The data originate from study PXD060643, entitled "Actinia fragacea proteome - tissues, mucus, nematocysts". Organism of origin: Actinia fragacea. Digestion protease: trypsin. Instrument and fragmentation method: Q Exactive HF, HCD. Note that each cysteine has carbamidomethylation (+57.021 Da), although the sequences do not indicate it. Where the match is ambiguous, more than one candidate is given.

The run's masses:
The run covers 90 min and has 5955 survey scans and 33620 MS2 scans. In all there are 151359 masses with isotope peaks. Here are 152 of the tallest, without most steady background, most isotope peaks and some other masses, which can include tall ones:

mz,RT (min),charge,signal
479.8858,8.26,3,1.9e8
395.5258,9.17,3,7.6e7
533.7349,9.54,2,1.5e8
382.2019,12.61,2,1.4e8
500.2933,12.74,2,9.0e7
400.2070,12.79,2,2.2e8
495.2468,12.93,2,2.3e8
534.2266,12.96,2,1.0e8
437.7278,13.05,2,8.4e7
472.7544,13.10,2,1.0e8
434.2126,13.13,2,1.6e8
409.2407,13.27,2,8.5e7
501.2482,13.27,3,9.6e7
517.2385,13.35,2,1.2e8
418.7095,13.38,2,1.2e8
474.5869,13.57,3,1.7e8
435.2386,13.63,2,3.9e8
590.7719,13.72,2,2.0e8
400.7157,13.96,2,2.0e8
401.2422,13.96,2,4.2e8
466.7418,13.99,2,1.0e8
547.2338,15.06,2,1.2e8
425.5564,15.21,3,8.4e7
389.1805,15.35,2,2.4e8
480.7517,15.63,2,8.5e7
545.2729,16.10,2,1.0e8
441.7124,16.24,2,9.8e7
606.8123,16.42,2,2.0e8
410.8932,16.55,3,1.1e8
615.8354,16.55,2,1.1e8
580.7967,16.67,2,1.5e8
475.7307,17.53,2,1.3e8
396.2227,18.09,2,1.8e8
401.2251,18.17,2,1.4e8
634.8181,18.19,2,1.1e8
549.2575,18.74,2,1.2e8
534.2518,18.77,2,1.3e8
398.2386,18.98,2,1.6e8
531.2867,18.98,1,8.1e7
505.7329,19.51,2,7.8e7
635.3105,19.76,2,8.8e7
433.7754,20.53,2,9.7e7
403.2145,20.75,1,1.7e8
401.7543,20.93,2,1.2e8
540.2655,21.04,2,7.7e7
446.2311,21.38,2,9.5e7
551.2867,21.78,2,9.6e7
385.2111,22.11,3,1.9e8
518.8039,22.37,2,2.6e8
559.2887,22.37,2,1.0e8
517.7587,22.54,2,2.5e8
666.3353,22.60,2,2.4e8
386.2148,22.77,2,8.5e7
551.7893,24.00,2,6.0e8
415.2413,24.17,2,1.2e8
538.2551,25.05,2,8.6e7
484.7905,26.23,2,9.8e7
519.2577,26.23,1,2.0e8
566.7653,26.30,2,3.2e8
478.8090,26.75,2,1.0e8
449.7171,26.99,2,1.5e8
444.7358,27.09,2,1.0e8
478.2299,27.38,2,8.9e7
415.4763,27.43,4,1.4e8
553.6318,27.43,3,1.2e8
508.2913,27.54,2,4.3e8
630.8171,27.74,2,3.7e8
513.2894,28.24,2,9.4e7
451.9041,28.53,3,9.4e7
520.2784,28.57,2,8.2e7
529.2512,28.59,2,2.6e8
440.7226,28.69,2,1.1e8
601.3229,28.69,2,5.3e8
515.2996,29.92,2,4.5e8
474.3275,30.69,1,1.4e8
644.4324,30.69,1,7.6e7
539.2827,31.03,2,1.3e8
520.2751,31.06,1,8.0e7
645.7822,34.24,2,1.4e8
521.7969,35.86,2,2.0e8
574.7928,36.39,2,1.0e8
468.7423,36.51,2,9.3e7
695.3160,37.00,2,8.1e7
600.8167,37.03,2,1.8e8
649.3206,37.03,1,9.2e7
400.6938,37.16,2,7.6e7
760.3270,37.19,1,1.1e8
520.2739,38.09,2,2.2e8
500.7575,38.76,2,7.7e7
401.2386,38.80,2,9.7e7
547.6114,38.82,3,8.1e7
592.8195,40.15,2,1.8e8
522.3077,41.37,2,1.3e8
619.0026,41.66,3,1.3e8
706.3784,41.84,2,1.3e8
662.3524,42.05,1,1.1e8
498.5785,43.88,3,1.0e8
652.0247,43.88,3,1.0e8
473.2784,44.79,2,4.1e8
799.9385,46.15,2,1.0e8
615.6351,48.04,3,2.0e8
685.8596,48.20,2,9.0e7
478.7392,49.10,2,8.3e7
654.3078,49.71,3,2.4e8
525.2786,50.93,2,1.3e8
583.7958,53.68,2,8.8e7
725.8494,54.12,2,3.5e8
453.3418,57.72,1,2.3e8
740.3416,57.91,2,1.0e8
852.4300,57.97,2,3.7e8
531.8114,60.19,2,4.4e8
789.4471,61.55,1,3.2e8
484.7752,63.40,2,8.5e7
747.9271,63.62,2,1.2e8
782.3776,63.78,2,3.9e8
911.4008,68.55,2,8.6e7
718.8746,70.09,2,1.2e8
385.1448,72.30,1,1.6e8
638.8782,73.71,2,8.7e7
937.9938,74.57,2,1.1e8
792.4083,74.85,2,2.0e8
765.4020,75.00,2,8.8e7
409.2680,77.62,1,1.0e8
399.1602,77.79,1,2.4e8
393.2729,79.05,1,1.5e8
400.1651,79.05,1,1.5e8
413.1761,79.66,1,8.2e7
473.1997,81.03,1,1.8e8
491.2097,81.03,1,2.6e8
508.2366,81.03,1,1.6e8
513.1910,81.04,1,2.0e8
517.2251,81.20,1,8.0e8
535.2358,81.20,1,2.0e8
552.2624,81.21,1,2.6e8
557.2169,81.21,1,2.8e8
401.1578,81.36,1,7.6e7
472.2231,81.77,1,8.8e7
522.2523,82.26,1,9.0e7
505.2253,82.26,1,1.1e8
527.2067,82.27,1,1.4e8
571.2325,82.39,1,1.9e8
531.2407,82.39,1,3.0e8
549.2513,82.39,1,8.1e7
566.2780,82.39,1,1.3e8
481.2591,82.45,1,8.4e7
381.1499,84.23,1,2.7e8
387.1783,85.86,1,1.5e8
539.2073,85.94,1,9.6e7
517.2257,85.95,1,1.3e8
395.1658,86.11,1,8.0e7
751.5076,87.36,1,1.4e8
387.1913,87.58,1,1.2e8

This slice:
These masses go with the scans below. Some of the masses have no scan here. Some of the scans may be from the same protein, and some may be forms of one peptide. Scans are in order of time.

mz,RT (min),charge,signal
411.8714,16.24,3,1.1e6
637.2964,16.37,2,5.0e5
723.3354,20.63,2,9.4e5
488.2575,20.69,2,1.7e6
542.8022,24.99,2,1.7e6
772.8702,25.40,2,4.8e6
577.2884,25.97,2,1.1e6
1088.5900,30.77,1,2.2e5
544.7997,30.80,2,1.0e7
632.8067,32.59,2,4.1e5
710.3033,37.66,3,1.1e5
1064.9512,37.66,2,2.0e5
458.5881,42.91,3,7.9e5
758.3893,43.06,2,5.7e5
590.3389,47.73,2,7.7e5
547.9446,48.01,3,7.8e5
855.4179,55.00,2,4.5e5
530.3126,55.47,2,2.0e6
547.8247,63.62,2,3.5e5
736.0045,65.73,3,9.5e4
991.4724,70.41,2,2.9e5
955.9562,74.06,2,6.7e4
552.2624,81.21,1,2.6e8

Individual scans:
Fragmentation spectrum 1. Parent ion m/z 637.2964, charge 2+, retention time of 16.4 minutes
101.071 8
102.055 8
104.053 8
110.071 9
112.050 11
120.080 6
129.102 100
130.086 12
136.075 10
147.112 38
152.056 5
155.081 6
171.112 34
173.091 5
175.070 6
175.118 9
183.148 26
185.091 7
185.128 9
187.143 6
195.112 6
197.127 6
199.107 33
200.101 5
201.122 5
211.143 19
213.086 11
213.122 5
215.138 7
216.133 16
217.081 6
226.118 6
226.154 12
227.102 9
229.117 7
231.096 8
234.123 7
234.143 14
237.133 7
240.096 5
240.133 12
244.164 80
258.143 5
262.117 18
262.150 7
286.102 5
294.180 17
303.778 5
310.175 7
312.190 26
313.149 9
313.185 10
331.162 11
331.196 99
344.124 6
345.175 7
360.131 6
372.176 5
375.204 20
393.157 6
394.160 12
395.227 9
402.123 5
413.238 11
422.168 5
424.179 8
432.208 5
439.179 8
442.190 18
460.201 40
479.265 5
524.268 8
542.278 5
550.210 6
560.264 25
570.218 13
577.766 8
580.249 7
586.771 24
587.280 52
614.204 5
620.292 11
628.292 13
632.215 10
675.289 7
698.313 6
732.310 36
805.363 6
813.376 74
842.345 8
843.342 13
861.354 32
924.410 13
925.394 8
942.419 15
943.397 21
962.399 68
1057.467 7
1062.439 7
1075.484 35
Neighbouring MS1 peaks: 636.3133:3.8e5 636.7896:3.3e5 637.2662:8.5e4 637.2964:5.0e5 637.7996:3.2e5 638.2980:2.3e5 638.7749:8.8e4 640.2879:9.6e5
Best candidate: TPLTEGDGGDPSK
Confidence in the match: very strong, 99%
Marked peaks: 129.102: y1-H2O, 331.196: y3, 962.399: y10, 147.112: y1, 732.310: y8, 1075.484: y11, 171.112: a2, 199.107: b2, 861.354: y9, 312.190: b3, 183.148: internal PL-CO, 560.264: y6, 586.771: y12^2+, 943.397: b10, 211.143: internal PL, 294.180: b3-H2O, 216.133: y2-H2O, 234.143: y2, 843.342: y9-H2O, 628.292: parent-H2O^2+, 130.086: y1-NH3, 213.086: internal DP, 413.238: b4, 313.185: y3-H2O, 395.227: b4-H2O, 524.268: b5-H2O, 577.766: y12-H2O^2+, 102.055: immonium E, 231.096: internal TE, 185.091: internal PS, 675.289: y7, 215.138: internal LT, 1057.467: y11-H2O, 197.127: internal LT-H2O, 187.143: internal LT-CO, 542.278: b5

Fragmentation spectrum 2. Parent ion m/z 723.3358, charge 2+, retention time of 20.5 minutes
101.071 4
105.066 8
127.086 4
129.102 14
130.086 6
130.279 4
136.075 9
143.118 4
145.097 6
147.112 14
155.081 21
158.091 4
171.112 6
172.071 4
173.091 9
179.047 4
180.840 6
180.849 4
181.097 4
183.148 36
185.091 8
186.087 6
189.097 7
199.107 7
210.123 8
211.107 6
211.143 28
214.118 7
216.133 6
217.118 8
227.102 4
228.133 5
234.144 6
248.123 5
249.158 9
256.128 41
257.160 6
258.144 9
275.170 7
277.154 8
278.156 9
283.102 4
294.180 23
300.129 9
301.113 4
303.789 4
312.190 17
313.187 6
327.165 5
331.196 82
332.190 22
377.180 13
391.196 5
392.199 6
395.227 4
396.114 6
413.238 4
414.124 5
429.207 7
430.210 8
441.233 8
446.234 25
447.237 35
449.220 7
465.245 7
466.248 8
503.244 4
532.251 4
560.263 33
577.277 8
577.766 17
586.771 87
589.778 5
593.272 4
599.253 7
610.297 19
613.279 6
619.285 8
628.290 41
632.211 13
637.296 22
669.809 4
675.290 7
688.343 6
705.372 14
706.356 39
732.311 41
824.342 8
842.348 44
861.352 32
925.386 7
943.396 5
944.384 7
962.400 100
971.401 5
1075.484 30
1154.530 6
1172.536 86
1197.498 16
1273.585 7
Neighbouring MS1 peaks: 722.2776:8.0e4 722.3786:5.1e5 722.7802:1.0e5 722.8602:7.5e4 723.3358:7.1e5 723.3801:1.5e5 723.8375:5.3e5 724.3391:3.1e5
Compared with scan 1, this peptide measures about 172.08 Da heavier. The peaks in common include that scan's y3, y6, y7, y8, y9, y10, y11 and y12^2+.
Best candidate: ATTPLTEGDGGDPSK
Confidence in the match: very strong, 99%
Marked peaks: 962.400: y10, 586.771: y12^2+, 1172.536: y12, 331.196: y3, 628.290: y13-H2O^2+, 256.128: b3-H2O, 732.311: y8, 183.148: internal PL-CO, 560.263: y6, 861.352: y9, 1075.484: y11, 211.143: internal PL, 294.180: internal TPL-H2O, 637.296: y13^2+, 155.081: b2-H2O, 312.190: internal TPL, 577.766: y12-H2O^2+, 129.102: y1-H2O, 147.112: y1, 173.091: b2, 185.091: internal PS, 217.118: y2-NH3, 441.233: internal PLTE, 944.384: y10-H2O, 199.107: internal TP, 1273.585: y13, 675.290: y7, 171.112: internal TP-CO, 145.097: a2, 1154.530: y12-H2O, 234.144: y2, 613.279: internal PLTEGD, 313.187: y3-H2O, 130.086: y1-NH3, 216.133: y2-H2O, 503.244: y5, 181.097: internal TP-H2O, 413.238: internal TTPL

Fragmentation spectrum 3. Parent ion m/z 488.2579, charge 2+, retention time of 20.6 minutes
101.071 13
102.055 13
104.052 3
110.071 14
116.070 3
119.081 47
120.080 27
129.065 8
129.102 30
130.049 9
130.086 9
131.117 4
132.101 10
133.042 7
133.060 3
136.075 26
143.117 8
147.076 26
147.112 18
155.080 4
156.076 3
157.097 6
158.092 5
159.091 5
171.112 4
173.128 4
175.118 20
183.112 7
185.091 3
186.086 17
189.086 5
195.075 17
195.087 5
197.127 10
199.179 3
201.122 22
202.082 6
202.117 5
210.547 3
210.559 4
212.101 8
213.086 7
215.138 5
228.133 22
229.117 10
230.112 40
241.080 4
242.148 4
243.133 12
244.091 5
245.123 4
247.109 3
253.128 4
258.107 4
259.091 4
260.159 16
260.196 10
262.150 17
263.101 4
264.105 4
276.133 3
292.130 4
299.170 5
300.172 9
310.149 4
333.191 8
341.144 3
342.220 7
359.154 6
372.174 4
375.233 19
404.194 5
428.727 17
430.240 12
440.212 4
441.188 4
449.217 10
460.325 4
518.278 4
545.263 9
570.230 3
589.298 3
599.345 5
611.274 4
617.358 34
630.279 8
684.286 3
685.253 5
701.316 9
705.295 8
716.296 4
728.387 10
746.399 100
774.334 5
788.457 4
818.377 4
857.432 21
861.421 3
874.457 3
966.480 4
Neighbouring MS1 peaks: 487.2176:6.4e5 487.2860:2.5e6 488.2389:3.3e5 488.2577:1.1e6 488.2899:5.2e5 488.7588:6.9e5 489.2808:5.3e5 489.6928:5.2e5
Best candidate: TQEELLSR
Confidence in the match: very strong, 99%
Marked peaks: 746.399: y6, 230.112: b2, 617.358: y5, 857.432: y7-NH3, 175.118: y1, 375.233: y3, 428.727: y7-H2O^2+, 262.150: y2, 102.055: immonium E, 101.071: immonium Q, 728.387: y6-H2O, 212.101: b2-H2O, 213.086: b2-NH3, 359.154: b3, 202.117: a2, 599.345: y5-H2O, 158.092: y1-NH3, 245.123: y2-NH3, 372.174: internal EEL, 341.144: b3-H2O, 874.457: y7

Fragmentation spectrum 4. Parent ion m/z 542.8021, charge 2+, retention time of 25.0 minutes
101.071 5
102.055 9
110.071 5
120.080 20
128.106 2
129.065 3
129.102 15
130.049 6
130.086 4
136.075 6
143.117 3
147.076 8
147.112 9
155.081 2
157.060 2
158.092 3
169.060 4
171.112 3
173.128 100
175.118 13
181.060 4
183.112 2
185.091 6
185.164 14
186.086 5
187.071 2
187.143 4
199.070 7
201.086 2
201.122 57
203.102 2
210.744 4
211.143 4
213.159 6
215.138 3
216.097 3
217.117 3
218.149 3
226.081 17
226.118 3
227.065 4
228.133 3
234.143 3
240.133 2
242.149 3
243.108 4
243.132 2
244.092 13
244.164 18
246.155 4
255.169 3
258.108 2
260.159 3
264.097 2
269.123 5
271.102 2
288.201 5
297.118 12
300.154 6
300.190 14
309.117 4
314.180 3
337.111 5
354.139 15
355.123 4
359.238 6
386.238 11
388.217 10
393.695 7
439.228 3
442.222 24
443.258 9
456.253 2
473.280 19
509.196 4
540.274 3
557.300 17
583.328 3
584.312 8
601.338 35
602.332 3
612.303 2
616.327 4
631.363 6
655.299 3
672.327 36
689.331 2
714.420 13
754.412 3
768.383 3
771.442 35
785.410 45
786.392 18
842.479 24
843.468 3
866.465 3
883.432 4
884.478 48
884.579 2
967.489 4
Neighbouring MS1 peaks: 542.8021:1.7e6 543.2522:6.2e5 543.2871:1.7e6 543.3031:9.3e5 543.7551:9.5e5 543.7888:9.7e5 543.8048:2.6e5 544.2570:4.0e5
Best candidate: SIVLDNGPAAK
Confidence in the match: very strong, 99%
Marked peaks: 173.128: a2, 201.122: b2, 884.478: y9, 785.410: y8, 672.327: y7, 557.300: y6, 129.102: y1-H2O, 300.190: b3, 386.238: y4, 443.258: y5, 147.112: y1, 269.123: internal NGP, 130.086: y1-NH3, 226.118: internal GPA, 655.299: y7-NH3, 866.465: y9-H2O, 768.383: y8-NH3, 218.149: y2, 540.274: y6-NH3, 240.133: internal PAA, 183.112: b2-H2O

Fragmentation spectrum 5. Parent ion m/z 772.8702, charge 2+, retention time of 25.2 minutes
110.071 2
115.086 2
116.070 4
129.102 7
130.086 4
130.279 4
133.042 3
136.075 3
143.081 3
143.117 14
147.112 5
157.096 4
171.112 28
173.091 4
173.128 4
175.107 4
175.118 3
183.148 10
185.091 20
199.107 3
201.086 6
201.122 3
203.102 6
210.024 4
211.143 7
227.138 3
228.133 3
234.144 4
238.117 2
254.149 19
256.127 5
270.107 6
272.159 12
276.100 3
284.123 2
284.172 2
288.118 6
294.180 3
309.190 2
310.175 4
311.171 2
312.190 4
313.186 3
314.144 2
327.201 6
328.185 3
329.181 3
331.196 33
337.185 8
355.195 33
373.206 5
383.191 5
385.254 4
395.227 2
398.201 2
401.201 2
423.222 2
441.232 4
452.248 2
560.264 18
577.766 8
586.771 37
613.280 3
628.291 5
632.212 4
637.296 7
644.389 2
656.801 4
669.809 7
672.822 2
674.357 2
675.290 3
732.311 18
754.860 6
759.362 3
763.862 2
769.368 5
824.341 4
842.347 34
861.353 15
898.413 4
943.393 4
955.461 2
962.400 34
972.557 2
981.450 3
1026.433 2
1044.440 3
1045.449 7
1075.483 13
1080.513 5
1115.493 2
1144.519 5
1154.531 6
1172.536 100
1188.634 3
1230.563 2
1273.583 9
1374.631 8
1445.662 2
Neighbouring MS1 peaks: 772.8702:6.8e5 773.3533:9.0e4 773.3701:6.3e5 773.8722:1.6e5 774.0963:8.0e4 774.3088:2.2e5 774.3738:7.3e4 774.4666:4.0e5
Relative to scan 2, this peptide measures about 99.07 Da heavier. Recurring here: that scan's y8, y9, y10, y11, y12, y12^2+, y13 and y13^2+. Moved by the same mass: that scan's b2 to 272.159 (b3 here).
Best candidate: VATTPLTEGDGGDPSK
Confidence in the match: very strong, 99%
Marked peaks: 1172.536: y12, 586.771: y12^2+, 962.400: y10, 331.196: y3, 355.195: b4-H2O, 171.112: b2, 185.091: internal PS, 254.149: b3-H2O, 732.311: y8, 560.264: y6, 861.353: y9, 143.117: a2, 1075.483: y11, 272.159: b3, 183.148: internal PL-CO, 1273.583: y13, 1374.631: y14, 577.766: y12-H2O^2+, 637.296: y13^2+, 211.143: internal PL, 129.102: y1-H2O, 288.118: internal TEG, 1154.531: y12-H2O, 270.107: internal GDP, 203.102: internal TT, 147.112: y1, 373.206: b4, 628.291: y13-H2O^2+, 175.107: internal TT-CO, 312.190: internal TPL, 173.091: internal AT, 157.096: internal PS-CO, 130.086: y1-NH3, 441.232: internal PLTE, 234.144: y2, 613.280: internal PLTEGD, 675.290: y7, 294.180: internal TPL-H2O, 313.186: y3-H2O, 199.107: internal TP, 763.862: parent-H2O^2+, 401.201: internal LTEG, 452.248: b5-H2O, 1445.662: y15

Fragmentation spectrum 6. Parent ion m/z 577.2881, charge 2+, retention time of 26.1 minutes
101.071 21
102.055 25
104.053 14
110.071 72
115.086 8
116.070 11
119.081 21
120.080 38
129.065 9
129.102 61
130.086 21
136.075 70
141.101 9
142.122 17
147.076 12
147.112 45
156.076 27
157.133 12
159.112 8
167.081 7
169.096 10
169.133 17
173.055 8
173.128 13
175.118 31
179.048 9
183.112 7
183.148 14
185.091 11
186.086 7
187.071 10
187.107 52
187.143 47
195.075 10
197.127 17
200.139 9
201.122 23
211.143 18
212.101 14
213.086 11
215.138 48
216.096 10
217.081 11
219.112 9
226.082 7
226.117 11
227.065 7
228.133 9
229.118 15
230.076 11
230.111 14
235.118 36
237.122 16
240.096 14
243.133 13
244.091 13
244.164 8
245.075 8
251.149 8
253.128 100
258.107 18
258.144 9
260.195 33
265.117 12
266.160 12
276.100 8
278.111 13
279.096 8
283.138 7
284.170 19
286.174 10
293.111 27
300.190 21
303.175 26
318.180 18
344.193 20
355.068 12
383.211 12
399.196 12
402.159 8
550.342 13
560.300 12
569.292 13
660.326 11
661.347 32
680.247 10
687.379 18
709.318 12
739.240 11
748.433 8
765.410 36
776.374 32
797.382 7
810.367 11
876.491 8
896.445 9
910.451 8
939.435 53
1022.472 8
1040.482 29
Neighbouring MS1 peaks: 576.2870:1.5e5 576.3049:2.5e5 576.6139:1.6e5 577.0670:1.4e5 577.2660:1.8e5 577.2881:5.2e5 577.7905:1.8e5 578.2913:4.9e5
Best candidate: ITYDTGGADIK
Confidence in the match: very strong, 99%
Marked peaks: 136.075: immonium Y, 129.102: y1-H2O, 939.435: y9, 215.138: b2, 187.143: a2, 147.112: y1, 260.195: y2, 661.347: y7, 776.374: y8, 1040.482: y10, 130.086: y1-NH3, 197.127: b2-H2O, 244.091: internal GAD, 560.300: y6, 216.096: internal TGG, 1022.472: y10-H2O, 186.086: internal GGA

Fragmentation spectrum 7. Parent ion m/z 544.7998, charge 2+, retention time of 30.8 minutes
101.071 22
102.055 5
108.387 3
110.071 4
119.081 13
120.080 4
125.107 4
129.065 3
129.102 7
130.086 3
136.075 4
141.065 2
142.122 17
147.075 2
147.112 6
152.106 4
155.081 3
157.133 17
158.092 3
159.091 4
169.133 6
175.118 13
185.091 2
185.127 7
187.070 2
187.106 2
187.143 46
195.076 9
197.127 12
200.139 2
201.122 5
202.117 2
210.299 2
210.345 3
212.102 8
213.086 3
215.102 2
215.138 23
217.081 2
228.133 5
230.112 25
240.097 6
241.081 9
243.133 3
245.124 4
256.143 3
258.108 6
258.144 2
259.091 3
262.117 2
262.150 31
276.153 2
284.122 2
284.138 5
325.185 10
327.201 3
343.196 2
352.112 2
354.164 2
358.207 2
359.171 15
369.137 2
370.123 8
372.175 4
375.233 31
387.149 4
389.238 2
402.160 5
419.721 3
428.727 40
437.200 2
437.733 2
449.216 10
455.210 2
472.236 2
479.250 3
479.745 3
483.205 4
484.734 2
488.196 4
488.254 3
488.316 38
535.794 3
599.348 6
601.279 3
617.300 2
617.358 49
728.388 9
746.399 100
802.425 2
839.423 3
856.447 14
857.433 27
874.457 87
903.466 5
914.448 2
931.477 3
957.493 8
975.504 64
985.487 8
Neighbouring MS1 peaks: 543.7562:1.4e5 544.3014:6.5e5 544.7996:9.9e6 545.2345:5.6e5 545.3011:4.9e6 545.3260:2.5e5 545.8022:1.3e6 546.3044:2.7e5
Compared with scan 3, this peptide measures about 113.08 Da heavier. Shared peaks include scan 3's y1, y2, y3, y5, y6 and y7. Shifted by that mass: scan 3's b2 to 343.196 (b3 here), b3 to 472.236 (b4 here).
Best candidate: ITQEELLSR
Confidence in the match: very strong, 99%
Marked peaks: 746.399: y6, 874.457: y7, 975.504: y8, 617.358: y5, 187.143: a2, 428.727: y7-H2O^2+, 488.316: y4, 262.150: y2, 375.233: y3, 857.433: y7-NH3, 230.112: internal TQ, 215.138: b2, 101.071: immonium Q, 856.447: y7-H2O, 175.118: y1, 197.127: b2-H2O, 325.185: b3-H2O, 728.388: y6-H2O, 241.081: internal EE-H2O, 212.102: internal TQ-H2O, 957.493: y8-H2O, 599.348: y5-H2O, 258.108: internal QE, 240.097: internal QE-H2O, 102.055: immonium E, 201.122: internal LS, 245.124: y2-NH3, 488.196: internal TQEE, 372.175: internal EEL, 387.149: internal QEE, 479.250: y8-H2O^2+, 243.133: internal EL, 479.745: y8-NH3^2+, 259.091: internal EE, 488.254: y8^2+, 535.794: parent-H2O^2+, 601.279: b5, 158.092: y1-NH3, 472.236: b4, 202.117: internal TQ-CO, 343.196: b3, 369.137: internal QEE-H2O, 437.733: y7^2+, 358.207: y3-NH3, 354.164: internal EEL-H2O, 455.210: b4-NH3

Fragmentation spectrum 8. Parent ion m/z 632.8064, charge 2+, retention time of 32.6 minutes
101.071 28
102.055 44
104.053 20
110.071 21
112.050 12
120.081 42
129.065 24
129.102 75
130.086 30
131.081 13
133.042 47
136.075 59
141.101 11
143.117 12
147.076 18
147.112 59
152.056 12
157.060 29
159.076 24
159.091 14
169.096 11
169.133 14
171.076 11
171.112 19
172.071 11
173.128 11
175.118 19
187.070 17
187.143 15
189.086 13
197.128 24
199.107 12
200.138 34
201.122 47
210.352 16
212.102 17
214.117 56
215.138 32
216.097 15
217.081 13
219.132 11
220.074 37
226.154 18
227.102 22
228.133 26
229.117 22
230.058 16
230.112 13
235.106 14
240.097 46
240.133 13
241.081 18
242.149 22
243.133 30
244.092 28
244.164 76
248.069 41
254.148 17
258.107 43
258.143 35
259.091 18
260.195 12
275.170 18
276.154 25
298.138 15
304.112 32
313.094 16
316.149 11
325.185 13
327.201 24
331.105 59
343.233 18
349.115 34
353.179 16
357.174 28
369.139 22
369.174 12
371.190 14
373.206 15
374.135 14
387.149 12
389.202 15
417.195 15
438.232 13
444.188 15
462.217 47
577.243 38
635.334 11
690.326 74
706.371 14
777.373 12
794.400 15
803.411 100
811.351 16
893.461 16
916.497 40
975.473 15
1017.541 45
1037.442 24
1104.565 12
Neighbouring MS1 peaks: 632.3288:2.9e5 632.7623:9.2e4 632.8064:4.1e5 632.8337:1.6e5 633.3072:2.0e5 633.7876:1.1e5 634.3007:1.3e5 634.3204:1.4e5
Best candidate: CSTILLDGEEK
Confidence in the match: very strong, 99%
Marked peaks: 803.411: y7, 129.102: y1-H2O, 690.326: y6, 331.105: b3-H2O, 147.112: y1, 462.217: y4, 133.042: a1, 1017.541: y9, 102.055: immonium E, 248.069: b2, 916.497: y8, 577.243: y5, 220.074: a2, 258.143: y2-H2O, 349.115: b3, 130.086: y1-NH3, 276.154: y2, 230.058: b2-H2O, 444.188: b4-H2O, 1104.565: y10

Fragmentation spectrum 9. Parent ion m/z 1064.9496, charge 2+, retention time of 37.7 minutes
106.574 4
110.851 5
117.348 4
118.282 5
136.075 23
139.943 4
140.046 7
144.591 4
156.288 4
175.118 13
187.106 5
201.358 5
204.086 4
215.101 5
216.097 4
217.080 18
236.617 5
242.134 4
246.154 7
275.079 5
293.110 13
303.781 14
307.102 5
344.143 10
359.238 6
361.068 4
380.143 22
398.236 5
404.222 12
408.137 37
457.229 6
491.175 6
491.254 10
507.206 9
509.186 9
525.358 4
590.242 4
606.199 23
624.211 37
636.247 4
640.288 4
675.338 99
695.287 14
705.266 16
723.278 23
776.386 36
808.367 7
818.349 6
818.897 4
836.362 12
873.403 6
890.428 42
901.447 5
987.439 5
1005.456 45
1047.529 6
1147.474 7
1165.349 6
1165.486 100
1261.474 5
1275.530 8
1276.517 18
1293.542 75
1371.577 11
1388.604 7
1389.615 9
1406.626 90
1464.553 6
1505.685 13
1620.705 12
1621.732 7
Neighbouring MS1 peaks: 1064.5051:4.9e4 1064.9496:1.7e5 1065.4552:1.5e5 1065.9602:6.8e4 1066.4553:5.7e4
Best candidate: SEYEDVLQCN(deam)NTPSSGTAR
Confidence in the match: very strong, 98%
Marked peaks: 1165.486: y11, 675.338: y7, 1406.626: y13, 1293.542: y12, 1005.456: y10, 890.428: y9, 624.211: b5, 408.137: internal YED, 776.386: y8, 723.278: b6, 136.075: immonium Y, 606.199: b5-H2O, 380.143: b3, 217.080: b2, 1276.517: y12-NH3, 705.266: b6-H2O, 695.287: a6, 293.110: internal EY, 175.118: y1, 1505.685: y14, 404.222: y4, 836.362: b7, 1620.705: y15, 491.254: y5, 344.143: internal EDV, 509.186: b4, 507.206: internal YEDV, 1389.615: y13-H2O 13C, 1275.530: y12-H2O, 1147.474: y11-H2O, 1388.604: y13-H2O, 808.367: a7, 246.154: y2, 491.175: b4-H2O, 818.349: b7-H2O, 457.229: internal EDVL, 873.403: y9-NH3, 215.101: internal DV, 987.439: y10-H2O, 187.106: internal DV-CO, 216.097: internal NT

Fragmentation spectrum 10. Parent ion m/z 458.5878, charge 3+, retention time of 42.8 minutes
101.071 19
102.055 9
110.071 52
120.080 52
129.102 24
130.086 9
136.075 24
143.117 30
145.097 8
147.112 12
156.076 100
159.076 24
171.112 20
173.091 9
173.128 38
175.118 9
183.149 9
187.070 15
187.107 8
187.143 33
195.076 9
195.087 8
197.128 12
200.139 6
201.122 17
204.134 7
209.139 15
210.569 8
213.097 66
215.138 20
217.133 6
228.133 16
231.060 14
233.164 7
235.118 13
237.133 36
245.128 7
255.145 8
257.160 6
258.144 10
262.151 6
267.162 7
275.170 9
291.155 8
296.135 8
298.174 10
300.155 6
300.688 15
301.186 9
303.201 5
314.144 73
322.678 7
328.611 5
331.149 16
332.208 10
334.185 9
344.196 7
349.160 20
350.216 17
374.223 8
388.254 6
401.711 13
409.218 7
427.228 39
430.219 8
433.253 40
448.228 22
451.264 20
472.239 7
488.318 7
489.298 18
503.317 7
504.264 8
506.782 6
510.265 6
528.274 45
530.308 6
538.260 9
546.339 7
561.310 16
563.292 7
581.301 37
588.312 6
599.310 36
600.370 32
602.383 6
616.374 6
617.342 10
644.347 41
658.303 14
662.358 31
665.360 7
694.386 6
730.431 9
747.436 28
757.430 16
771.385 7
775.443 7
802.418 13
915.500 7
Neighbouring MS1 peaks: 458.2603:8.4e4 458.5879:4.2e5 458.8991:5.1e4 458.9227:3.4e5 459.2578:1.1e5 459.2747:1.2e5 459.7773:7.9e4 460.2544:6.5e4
Best candidate: NPHVITIATLTGH
Confidence in the match: very strong, 99%
Marked peaks: 156.076: y1, 314.144: y3, 213.097: y2, 110.071: immonium H, 528.274: y5, 644.347: b6-H2O, 427.228: y4, 581.301: y6-H2O, 599.310: y6, 237.133: internal HV, 187.143: internal IT-CO, 662.358: b6, 159.076: internal TG, 448.228: b4, 451.264: internal HVIT, 215.138: internal IT, 349.160: b3, 350.216: internal HVI, 331.149: b3-H2O, 757.430: b7-H2O, 561.310: b5, 209.139: internal HV-CO, 235.118: internal PH, 197.128: internal IT-H2O, 195.076: b2-NH3, 334.185: internal PHV, 173.091: internal AT, 195.087: y2-H2O, 145.097: internal AT-CO, 296.135: y3-H2O, 291.155: y6-H2O^2+, 430.219: b4-H2O, 775.443: b7, 409.218: y4-H2O, 322.678: b6-H2O^2+, 510.265: y5-H2O, 694.386: y7-H2O

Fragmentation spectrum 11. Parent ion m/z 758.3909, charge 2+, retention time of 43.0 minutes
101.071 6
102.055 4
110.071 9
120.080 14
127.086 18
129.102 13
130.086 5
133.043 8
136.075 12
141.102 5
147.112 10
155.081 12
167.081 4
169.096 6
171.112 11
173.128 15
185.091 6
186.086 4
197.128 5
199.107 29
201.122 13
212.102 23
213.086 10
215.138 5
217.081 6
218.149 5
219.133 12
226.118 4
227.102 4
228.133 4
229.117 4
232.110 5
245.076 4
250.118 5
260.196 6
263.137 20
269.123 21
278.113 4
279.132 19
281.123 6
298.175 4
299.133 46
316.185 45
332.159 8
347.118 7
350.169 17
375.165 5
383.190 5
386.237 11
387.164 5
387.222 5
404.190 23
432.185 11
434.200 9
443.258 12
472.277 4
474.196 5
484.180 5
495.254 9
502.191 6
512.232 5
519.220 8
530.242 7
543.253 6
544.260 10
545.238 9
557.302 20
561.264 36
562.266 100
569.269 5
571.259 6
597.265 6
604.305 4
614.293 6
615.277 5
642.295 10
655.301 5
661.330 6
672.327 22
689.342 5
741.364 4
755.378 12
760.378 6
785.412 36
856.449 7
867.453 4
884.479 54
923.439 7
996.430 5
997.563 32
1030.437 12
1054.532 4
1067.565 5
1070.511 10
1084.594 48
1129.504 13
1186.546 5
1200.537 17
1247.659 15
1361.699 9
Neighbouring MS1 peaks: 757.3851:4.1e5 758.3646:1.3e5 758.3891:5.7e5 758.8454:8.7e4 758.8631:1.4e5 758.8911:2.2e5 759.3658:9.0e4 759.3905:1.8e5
Against scan 4, the neutral mass is about 431.18 Da heavier. Recurring here: scan 4's y1, y2, y4, y5, y6, y7, y8 and y9.
Best candidate: GPNYSIVLDNGPAAK
Confidence in the match: very strong, 99%
Marked peaks: 884.479: y9, 1084.594: y11, 785.412: y8, 997.563: y10, 404.190: a4, 672.327: y7, 269.123: b3, 557.302: y6, 127.086: a2, 1247.659: y12, 201.122: y2-NH3, 129.102: y1-H2O, 443.258: y5, 136.075: immonium Y, 155.081: b2, 432.185: b4, 386.237: y4, 147.112: y1, 1361.699: y13, 519.220: b5, 614.293: b6-H2O, 502.191: b5-NH3, 218.149: y2, 130.086: y1-NH3, 655.301: y7-NH3, 1067.565: y11-NH3, 375.165: internal PNY, 615.277: b6-NH3, 226.118: internal GPA, 867.453: y9-NH3

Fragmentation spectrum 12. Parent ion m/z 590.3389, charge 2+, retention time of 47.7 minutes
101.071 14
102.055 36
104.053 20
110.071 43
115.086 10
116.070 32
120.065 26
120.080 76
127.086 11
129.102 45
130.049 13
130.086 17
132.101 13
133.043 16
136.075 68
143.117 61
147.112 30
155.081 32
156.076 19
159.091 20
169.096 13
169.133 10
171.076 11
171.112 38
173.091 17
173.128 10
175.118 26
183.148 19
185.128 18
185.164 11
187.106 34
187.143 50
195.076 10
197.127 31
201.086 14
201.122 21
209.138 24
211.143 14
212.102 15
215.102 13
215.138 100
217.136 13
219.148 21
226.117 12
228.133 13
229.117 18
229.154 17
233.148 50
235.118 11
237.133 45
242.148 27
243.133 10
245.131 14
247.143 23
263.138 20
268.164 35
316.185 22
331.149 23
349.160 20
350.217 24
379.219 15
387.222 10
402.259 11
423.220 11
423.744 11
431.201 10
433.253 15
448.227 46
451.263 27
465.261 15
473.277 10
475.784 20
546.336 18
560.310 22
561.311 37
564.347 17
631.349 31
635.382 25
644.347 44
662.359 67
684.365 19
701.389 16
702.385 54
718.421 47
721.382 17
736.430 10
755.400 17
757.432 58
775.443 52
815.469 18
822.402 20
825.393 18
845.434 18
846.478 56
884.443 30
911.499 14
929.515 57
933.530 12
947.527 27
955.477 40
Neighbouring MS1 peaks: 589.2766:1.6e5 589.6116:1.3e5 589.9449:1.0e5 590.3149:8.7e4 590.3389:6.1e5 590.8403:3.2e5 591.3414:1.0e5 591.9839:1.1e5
Relative to scan 10, the neutral mass is about 194.08 Da lighter. Recurring here: scan 10's b3, b4, b5, b6 and b7. Moved by the same mass: that scan's y3 to 120.065 (y1 here), y4 to 233.148 (y2 here).
Best candidate: NPHVITIATLT
Confidence in the match: very strong, 99%
Marked peaks: 215.138: y2-H2O, 662.359: b6, 757.432: b7-H2O, 929.515: b9-H2O, 846.478: b8, 775.443: b7, 233.148: y2, 448.227: b4, 644.347: b6-H2O, 110.071: immonium H, 561.311: b5, 102.055: y1-H2O, 947.527: b9, 451.263: internal HVIT, 120.065: y1, 350.217: internal HVI, 331.149: b3-H2O, 316.185: y3-H2O, 475.784: y9-H2O^2+, 349.160: b3, 379.219: b7-H2O^2+, 212.102: b2, 465.261: b9-H2O^2+, 423.744: b8^2+, 387.222: y4-H2O, 195.076: b2-NH3, 431.201: b4-NH3

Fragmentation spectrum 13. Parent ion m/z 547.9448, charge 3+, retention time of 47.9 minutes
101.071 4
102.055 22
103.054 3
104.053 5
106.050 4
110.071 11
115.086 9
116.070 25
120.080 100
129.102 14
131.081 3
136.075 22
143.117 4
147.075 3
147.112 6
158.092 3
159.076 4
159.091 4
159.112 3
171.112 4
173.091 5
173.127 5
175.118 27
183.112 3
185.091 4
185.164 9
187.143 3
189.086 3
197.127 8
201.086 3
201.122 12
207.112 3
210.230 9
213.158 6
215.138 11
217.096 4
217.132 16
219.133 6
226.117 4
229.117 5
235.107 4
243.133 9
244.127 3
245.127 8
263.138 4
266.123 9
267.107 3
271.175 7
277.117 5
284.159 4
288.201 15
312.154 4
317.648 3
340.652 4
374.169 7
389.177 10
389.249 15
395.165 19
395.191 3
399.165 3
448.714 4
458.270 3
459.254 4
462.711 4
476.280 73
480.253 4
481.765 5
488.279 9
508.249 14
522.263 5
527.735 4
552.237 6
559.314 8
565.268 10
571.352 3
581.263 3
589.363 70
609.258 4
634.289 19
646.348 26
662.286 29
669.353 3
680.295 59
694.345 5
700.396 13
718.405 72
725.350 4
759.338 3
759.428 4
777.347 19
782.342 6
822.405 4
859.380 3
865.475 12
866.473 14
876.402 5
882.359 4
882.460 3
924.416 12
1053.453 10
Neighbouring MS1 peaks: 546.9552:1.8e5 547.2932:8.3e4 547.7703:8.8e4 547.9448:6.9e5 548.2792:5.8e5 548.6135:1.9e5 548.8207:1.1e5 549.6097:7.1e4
Best candidate: AGHEIGDPFEISTIR
Confidence in the match: very strong, 99%
Marked peaks: 120.080: immonium F, 476.280: y4, 718.405: y6, 589.363: y5, 680.295: b7, 662.286: b7-H2O, 175.118: y1, 102.055: immonium E, 395.165: b4, 777.347: b8, 217.132: internal PF-CO, 389.249: y3, 288.201: y2, 508.249: b5, 700.396: y6-H2O, 201.122: internal IS, 924.416: b9, 865.475: y7, 110.071: immonium H, 215.138: internal TI, 1053.453: b10, 565.268: b6, 389.177: b8^2+, 243.133: internal EI, 266.123: b3, 245.127: internal PF, 197.127: internal TI-H2O, 374.169: internal PFE, 271.175: y2-NH3, 173.127: internal IS-CO, 481.765: y8^2+, 277.117: internal FE, 340.652: b7^2+, 462.711: b9^2+, 725.350: b14-H2O^2+, 171.112: internal IG, 101.071: a2, 459.254: y4-NH3, 143.117: internal IG-CO, 480.253: a5, 187.143: internal TI-CO, 571.352: y5-H2O, 267.107: internal HE, 183.112: internal IS-H2O, 158.092: y1-NH3, 189.086: internal ST, 759.338: b8-H2O, 458.270: y4-H2O

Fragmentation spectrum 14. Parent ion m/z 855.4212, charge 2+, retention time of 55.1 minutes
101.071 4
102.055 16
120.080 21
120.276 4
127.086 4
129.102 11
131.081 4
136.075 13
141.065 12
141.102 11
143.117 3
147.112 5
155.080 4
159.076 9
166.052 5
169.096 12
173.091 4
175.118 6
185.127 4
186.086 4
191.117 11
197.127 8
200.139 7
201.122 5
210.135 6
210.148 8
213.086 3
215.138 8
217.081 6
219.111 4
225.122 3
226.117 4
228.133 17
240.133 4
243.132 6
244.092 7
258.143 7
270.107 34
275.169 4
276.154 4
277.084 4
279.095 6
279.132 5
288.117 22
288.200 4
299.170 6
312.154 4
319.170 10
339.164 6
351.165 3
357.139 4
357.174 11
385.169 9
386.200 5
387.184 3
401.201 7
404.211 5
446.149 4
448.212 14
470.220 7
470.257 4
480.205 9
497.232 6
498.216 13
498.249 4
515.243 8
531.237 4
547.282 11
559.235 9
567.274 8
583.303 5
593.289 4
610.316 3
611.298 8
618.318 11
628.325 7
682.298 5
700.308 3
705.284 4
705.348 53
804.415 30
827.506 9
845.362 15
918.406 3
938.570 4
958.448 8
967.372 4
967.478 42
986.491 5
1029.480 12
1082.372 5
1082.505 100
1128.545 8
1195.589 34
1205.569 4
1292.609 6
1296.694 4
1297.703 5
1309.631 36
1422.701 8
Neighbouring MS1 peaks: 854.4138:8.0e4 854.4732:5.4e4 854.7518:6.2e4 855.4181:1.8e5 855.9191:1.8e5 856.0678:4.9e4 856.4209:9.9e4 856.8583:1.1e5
Best candidate: GTELNIDYVSAVESGR
Confidence in the match: very strong, 99%
Marked peaks: 1082.505: y10, 705.348: y7, 967.478: y9, 1309.631: y12, 1195.589: y11, 270.107: b3-H2O, 804.415: y8, 288.117: b3, 228.133: internal LN, 102.055: immonium E, 448.212: y4, 136.075: immonium Y, 498.216: b5-NH3, 141.065: b2-H2O, 618.318: y6, 547.282: y5, 357.174: internal ELN, 319.170: y3, 159.076: b2, 611.298: b6-NH3, 515.243: b5, 1422.701: y13, 215.138: internal EL-CO, 628.325: b6, 401.201: b4, 258.143: internal VSA, 200.139: internal LN-CO, 175.118: y1, 243.132: internal EL, 339.164: internal ELN-H2O, 279.095: internal DY, 497.232: b5-H2O, 1292.609: y12-NH3, 217.081: internal ES, 240.133: internal VSA-H2O, 131.081: a2, 470.257: internal ELNI, 225.122: internal EL-H2O, 387.184: internal SAVE, 610.316: b6-H2O

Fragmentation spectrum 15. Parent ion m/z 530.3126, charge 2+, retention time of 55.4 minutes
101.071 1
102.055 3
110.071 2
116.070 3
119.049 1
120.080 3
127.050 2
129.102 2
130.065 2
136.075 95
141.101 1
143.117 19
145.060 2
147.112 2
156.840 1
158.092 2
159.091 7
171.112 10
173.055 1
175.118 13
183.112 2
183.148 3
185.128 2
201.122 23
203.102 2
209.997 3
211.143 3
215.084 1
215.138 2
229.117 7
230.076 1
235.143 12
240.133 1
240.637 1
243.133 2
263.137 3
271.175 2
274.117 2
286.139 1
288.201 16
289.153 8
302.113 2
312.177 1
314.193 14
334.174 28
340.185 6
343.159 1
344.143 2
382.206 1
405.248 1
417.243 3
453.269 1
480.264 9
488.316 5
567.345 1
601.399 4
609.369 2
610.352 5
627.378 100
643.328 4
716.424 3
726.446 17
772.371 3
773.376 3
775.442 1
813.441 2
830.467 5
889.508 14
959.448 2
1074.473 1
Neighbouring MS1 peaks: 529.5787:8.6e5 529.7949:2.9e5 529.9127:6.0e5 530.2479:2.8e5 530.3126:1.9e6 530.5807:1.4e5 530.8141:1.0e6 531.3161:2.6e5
Best candidate: GLYVPLEIR
Confidence in the match: very strong, 99%
Marked peaks: 627.378: y5, 136.075: immonium Y, 334.174: b3, 143.117: a2, 726.446: y6, 288.201: y2, 889.508: y7, 314.193: y5^2+, 175.118: y1, 235.143: internal YV-CO, 171.112: b2, 340.185: internal PLE, 610.352: y5-NH3, 183.148: internal PL-CO, 211.143: internal PL, 417.243: y3, 102.055: immonium E, 263.137: internal YV, 158.092: y1-NH3, 271.175: y2-NH3, 243.133: internal LE, 215.138: internal LE-CO, 609.369: y5-H2O, 453.269: internal PLEI

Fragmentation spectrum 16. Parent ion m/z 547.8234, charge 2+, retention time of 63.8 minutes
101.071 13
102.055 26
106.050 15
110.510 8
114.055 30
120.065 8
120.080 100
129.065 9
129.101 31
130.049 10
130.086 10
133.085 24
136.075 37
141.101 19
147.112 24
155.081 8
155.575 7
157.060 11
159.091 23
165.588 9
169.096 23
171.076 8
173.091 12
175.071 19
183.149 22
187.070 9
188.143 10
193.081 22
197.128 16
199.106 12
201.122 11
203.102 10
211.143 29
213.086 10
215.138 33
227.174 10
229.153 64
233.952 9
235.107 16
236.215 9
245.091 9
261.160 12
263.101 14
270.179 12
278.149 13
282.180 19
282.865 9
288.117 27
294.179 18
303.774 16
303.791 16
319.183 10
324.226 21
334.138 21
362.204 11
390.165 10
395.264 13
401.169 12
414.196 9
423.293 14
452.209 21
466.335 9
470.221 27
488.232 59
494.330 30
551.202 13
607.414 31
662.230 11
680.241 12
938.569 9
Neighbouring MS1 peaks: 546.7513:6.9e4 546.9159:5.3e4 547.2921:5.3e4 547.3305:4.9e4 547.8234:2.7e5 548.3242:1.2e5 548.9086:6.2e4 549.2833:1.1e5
Best candidate: APLLVIPPTSS
Confidence in the match: very strong, 99%
Marked peaks: 488.232: y5, 607.414: b6, 494.330: b5, 470.221: y5-H2O, 169.096: b2, 193.081: y2, 324.226: internal PLL, 282.180: b3, 175.071: y2-H2O, 141.101: a2, 106.050: y1, 423.293: internal PLLV, 395.264: b4, 466.335: a5

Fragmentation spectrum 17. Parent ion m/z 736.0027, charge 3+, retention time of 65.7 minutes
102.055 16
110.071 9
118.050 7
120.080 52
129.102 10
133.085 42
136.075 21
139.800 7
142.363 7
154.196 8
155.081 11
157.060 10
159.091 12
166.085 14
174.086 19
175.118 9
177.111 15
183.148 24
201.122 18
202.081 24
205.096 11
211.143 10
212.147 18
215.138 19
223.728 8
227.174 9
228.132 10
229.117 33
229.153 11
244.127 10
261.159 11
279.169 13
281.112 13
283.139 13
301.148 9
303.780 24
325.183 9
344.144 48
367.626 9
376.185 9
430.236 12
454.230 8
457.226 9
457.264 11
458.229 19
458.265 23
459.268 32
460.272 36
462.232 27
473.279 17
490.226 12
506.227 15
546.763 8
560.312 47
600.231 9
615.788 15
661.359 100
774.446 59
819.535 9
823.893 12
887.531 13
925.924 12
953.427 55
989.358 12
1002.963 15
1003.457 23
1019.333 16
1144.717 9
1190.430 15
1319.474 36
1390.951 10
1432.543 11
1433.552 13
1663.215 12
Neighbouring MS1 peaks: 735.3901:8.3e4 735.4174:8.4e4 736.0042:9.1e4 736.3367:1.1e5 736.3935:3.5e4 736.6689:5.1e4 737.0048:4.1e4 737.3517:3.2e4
Best candidate: NSVGSDCYVADEIITSAAGVR with a sodium ion in place of a proton (+21.982 Da); the site is not settled
Confidence in the match: strong, 90%
Marked peaks: 661.359: y7, 774.446: y8, 953.427: y18^2+, 560.312: y6, 1319.474: b12, 202.081: b2, 1003.457: y19^2+ 13C, 136.075: immonium Y, 174.086: a2, 473.279: y5, 102.055: immonium E, 1190.430: b11, 1002.963: y19^2+, 1433.552: b13 13C, 283.139: b3-H2O, 887.531: y9, 823.893: y15^2+, 457.264: internal EIIT, 1432.543: b13, 244.127: internal SVG, 228.132: internal AGV, 301.148: b3, 175.118: y1

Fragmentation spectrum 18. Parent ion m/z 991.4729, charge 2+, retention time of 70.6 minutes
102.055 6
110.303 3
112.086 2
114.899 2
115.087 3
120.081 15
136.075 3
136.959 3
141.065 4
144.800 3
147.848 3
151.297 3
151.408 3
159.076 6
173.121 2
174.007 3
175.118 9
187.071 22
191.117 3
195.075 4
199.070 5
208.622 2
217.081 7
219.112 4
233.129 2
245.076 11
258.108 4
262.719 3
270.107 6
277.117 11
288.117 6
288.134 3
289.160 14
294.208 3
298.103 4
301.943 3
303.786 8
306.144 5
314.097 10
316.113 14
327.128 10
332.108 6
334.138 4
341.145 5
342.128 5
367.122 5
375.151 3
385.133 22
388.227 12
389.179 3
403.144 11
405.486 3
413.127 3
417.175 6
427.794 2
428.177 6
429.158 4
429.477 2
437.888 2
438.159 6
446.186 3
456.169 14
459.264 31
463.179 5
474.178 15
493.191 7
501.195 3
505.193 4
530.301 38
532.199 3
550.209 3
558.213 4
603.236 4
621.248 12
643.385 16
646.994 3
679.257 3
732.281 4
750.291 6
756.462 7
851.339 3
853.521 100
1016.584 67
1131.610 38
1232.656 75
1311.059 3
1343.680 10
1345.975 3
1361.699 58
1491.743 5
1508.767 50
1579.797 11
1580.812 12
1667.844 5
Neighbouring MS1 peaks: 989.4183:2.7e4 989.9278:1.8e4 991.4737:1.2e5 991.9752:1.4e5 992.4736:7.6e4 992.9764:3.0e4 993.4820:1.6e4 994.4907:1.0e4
Best candidate: ADESAFETDYPLLAAVNR
Confidence in the match: very strong, 99%
Marked peaks: 853.521: y8, 1232.656: y11, 1016.584: y9, 1361.699: y12, 1508.767: y13, 1131.610: y10, 530.301: y5, 459.264: y4, 187.071: b2, 385.133: b4-H2O, 643.385: y6, 474.178: b5, 120.081: immonium F, 316.113: b3, 456.169: b5-H2O, 289.160: y2, 388.227: y3, 1580.812: y14 13C, 621.248: b6, 277.117: internal FE, 245.076: internal DE, 1579.797: y14, 403.144: b4, 314.097: internal DES-H2O, 1343.680: y12-H2O, 175.118: y1, 217.081: internal ES, 493.191: internal FETD, 756.462: y7, 159.076: a2, 332.108: internal DES, 288.117: a3, 750.291: b7, 102.055: immonium E, 199.070: internal ES-H2O, 306.144: internal SAF, 1491.743: y13-NH3, 603.236: b6-H2O, 732.281: b7-H2O, 219.112: internal AF, 298.103: b3-H2O, 288.134: internal SAF-H2O, 446.186: a5, 191.117: internal AF-CO, 851.339: b8, 375.151: a4, 136.075: immonium Y, 112.086: immonium R-NH3

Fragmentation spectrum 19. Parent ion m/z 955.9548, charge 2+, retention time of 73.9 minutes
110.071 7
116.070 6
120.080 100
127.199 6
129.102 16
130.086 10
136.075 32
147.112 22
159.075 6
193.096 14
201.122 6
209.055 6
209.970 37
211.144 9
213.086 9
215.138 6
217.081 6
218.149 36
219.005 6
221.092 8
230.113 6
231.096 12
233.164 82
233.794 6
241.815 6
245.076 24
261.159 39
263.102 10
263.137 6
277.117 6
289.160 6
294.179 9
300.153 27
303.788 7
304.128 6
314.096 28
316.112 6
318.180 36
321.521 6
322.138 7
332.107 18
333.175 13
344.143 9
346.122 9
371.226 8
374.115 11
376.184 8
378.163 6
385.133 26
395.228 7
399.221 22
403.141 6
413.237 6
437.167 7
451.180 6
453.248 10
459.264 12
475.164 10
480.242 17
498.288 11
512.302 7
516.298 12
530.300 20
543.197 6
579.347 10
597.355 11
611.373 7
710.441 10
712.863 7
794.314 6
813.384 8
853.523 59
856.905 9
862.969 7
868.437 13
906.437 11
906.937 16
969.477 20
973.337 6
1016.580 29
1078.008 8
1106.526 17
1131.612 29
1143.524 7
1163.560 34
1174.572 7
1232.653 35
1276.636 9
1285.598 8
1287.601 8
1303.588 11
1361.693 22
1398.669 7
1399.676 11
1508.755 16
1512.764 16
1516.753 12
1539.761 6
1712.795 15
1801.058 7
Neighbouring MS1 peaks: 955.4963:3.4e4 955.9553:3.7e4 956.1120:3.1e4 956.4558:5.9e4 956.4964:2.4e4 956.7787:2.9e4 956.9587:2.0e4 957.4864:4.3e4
Relative to scan 18, the neutral mass is about 71.04 Da lighter. Shared peaks include scan 18's y4, y5, y8, y9, y10, y11, y12 and y13. Moved by the same mass: scan 18's b3 to 245.076 (b2 here), b4 to 332.107 (b3 here), b5 to 403.141 (b4 here).
Best candidate: DESAFETDYPLLAAVNR
Confidence in the match: very strong, 99%
Marked peaks: 120.080: immonium F, 853.523: y8, 1232.653: y11, 136.075: immonium Y, 1016.580: y9, 1131.612: y10, 314.096: b3-H2O, 385.133: b4-H2O, 245.076: b2, 1361.693: y12, 530.300: y5, 332.107: b3, 1508.755: y13, 459.264: y4, 346.122: internal ETD, 289.160: y2, 378.163: internal FET, 403.141: b4, 217.081: a2

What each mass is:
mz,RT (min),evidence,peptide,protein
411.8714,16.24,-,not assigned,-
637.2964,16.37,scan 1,TPLTEGDGGDPSK,Sodium/potassium-transporting ATPase subunit alpha (A0A6P8IAD9)
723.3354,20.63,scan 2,ATTPLTEGDGGDPSK,Sodium/potassium-transporting ATPase subunit alpha (A0A6P8IAD9)
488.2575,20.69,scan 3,TQEELLSR,Sodium/potassium-transporting ATPase subunit alpha (A0A6P8IAD9)
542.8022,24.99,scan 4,SIVLDNGPAAK,Aminopeptidase W07G4.4 (A0A6P8IMG4)
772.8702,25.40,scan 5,VATTPLTEGDGGDPSK,Sodium/potassium-transporting ATPase subunit alpha (A0A6P8IAD9)
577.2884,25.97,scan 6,ITYDTGGADIK,Aminopeptidase W07G4.4 (A0A6P8IMG4)
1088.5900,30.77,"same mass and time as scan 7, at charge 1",ITQEELLSR,Sodium/potassium-transporting ATPase subunit alpha (A0A6P8IAD9)
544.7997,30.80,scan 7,ITQEELLSR,Sodium/potassium-transporting ATPase subunit alpha (A0A6P8IAD9)
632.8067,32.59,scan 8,CSTILLDGEEK,Sodium/potassium-transporting ATPase subunit alpha (A0A6P8IAD9)
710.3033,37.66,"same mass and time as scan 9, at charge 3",SEYEDVLQCN(deam)NTPSSGTAR,Aminopeptidase W07G4.4 (A0A6P8IMG4)
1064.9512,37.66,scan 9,SEYEDVLQCN(deam)NTPSSGTAR,Aminopeptidase W07G4.4 (A0A6P8IMG4)
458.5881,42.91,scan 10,NPHVITIATLTGH,Aminopeptidase W07G4.4 (A0A6P8IMG4)
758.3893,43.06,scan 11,GPNYSIVLDNGPAAK,Aminopeptidase W07G4.4 (A0A6P8IMG4)
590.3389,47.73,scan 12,NPHVITIATLT,Aminopeptidase W07G4.4 (A0A6P8IMG4)
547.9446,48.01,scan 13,AGHEIGDPFEISTIR,Aminopeptidase W07G4.4 (A0A6P8IMG4)
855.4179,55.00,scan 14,GTELNIDYVSAVESGR,Aminopeptidase W07G4.4 (A0A6P8IMG4)
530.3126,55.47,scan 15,GLYVPLEIR,Aminopeptidase W07G4.4 (A0A6P8IMG4)
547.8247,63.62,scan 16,APLLVIPPTSS,Aminopeptidase W07G4.4 (A0A6P8IMG4)
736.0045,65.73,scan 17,NSVGSDCYVADEIITSAAGVR + a sodium ion in place of a proton (+21.982 Da) (site open),Aminopeptidase W07G4.4 (A0A6P8IMG4)
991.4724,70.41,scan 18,ADESAFETDYPLLAAVNR,Aminopeptidase W07G4.4 (A0A6P8IMG4)
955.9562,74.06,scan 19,DESAFETDYPLLAAVNR,Aminopeptidase W07G4.4 (A0A6P8IMG4)
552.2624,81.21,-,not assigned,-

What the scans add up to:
- Scans 1, 2, 3, 5, 7 and 8: 6 peptides of Sodium/potassium-transporting ATPase subunit alpha (LOC116297980, A0A6P8IAD9, Actinia tenebrosa). These scans cover residues 33-48, 87-95 and 572-582 of its 1078 residues.
- Scans 4, 6, 9, 10, 11, 12, 13, 14, 15, 16, 17, 18 and 19: 13 peptides of Aminopeptidase W07G4.4 (LOC116302420, A0A6P8IMG4, Actinia tenebrosa). These scans cover residues 108-118, 133-141, 160-175, 213-230, 264-274, 318-338, 368-380, 386-400, 410-424 and 435-453 of its 514 residues.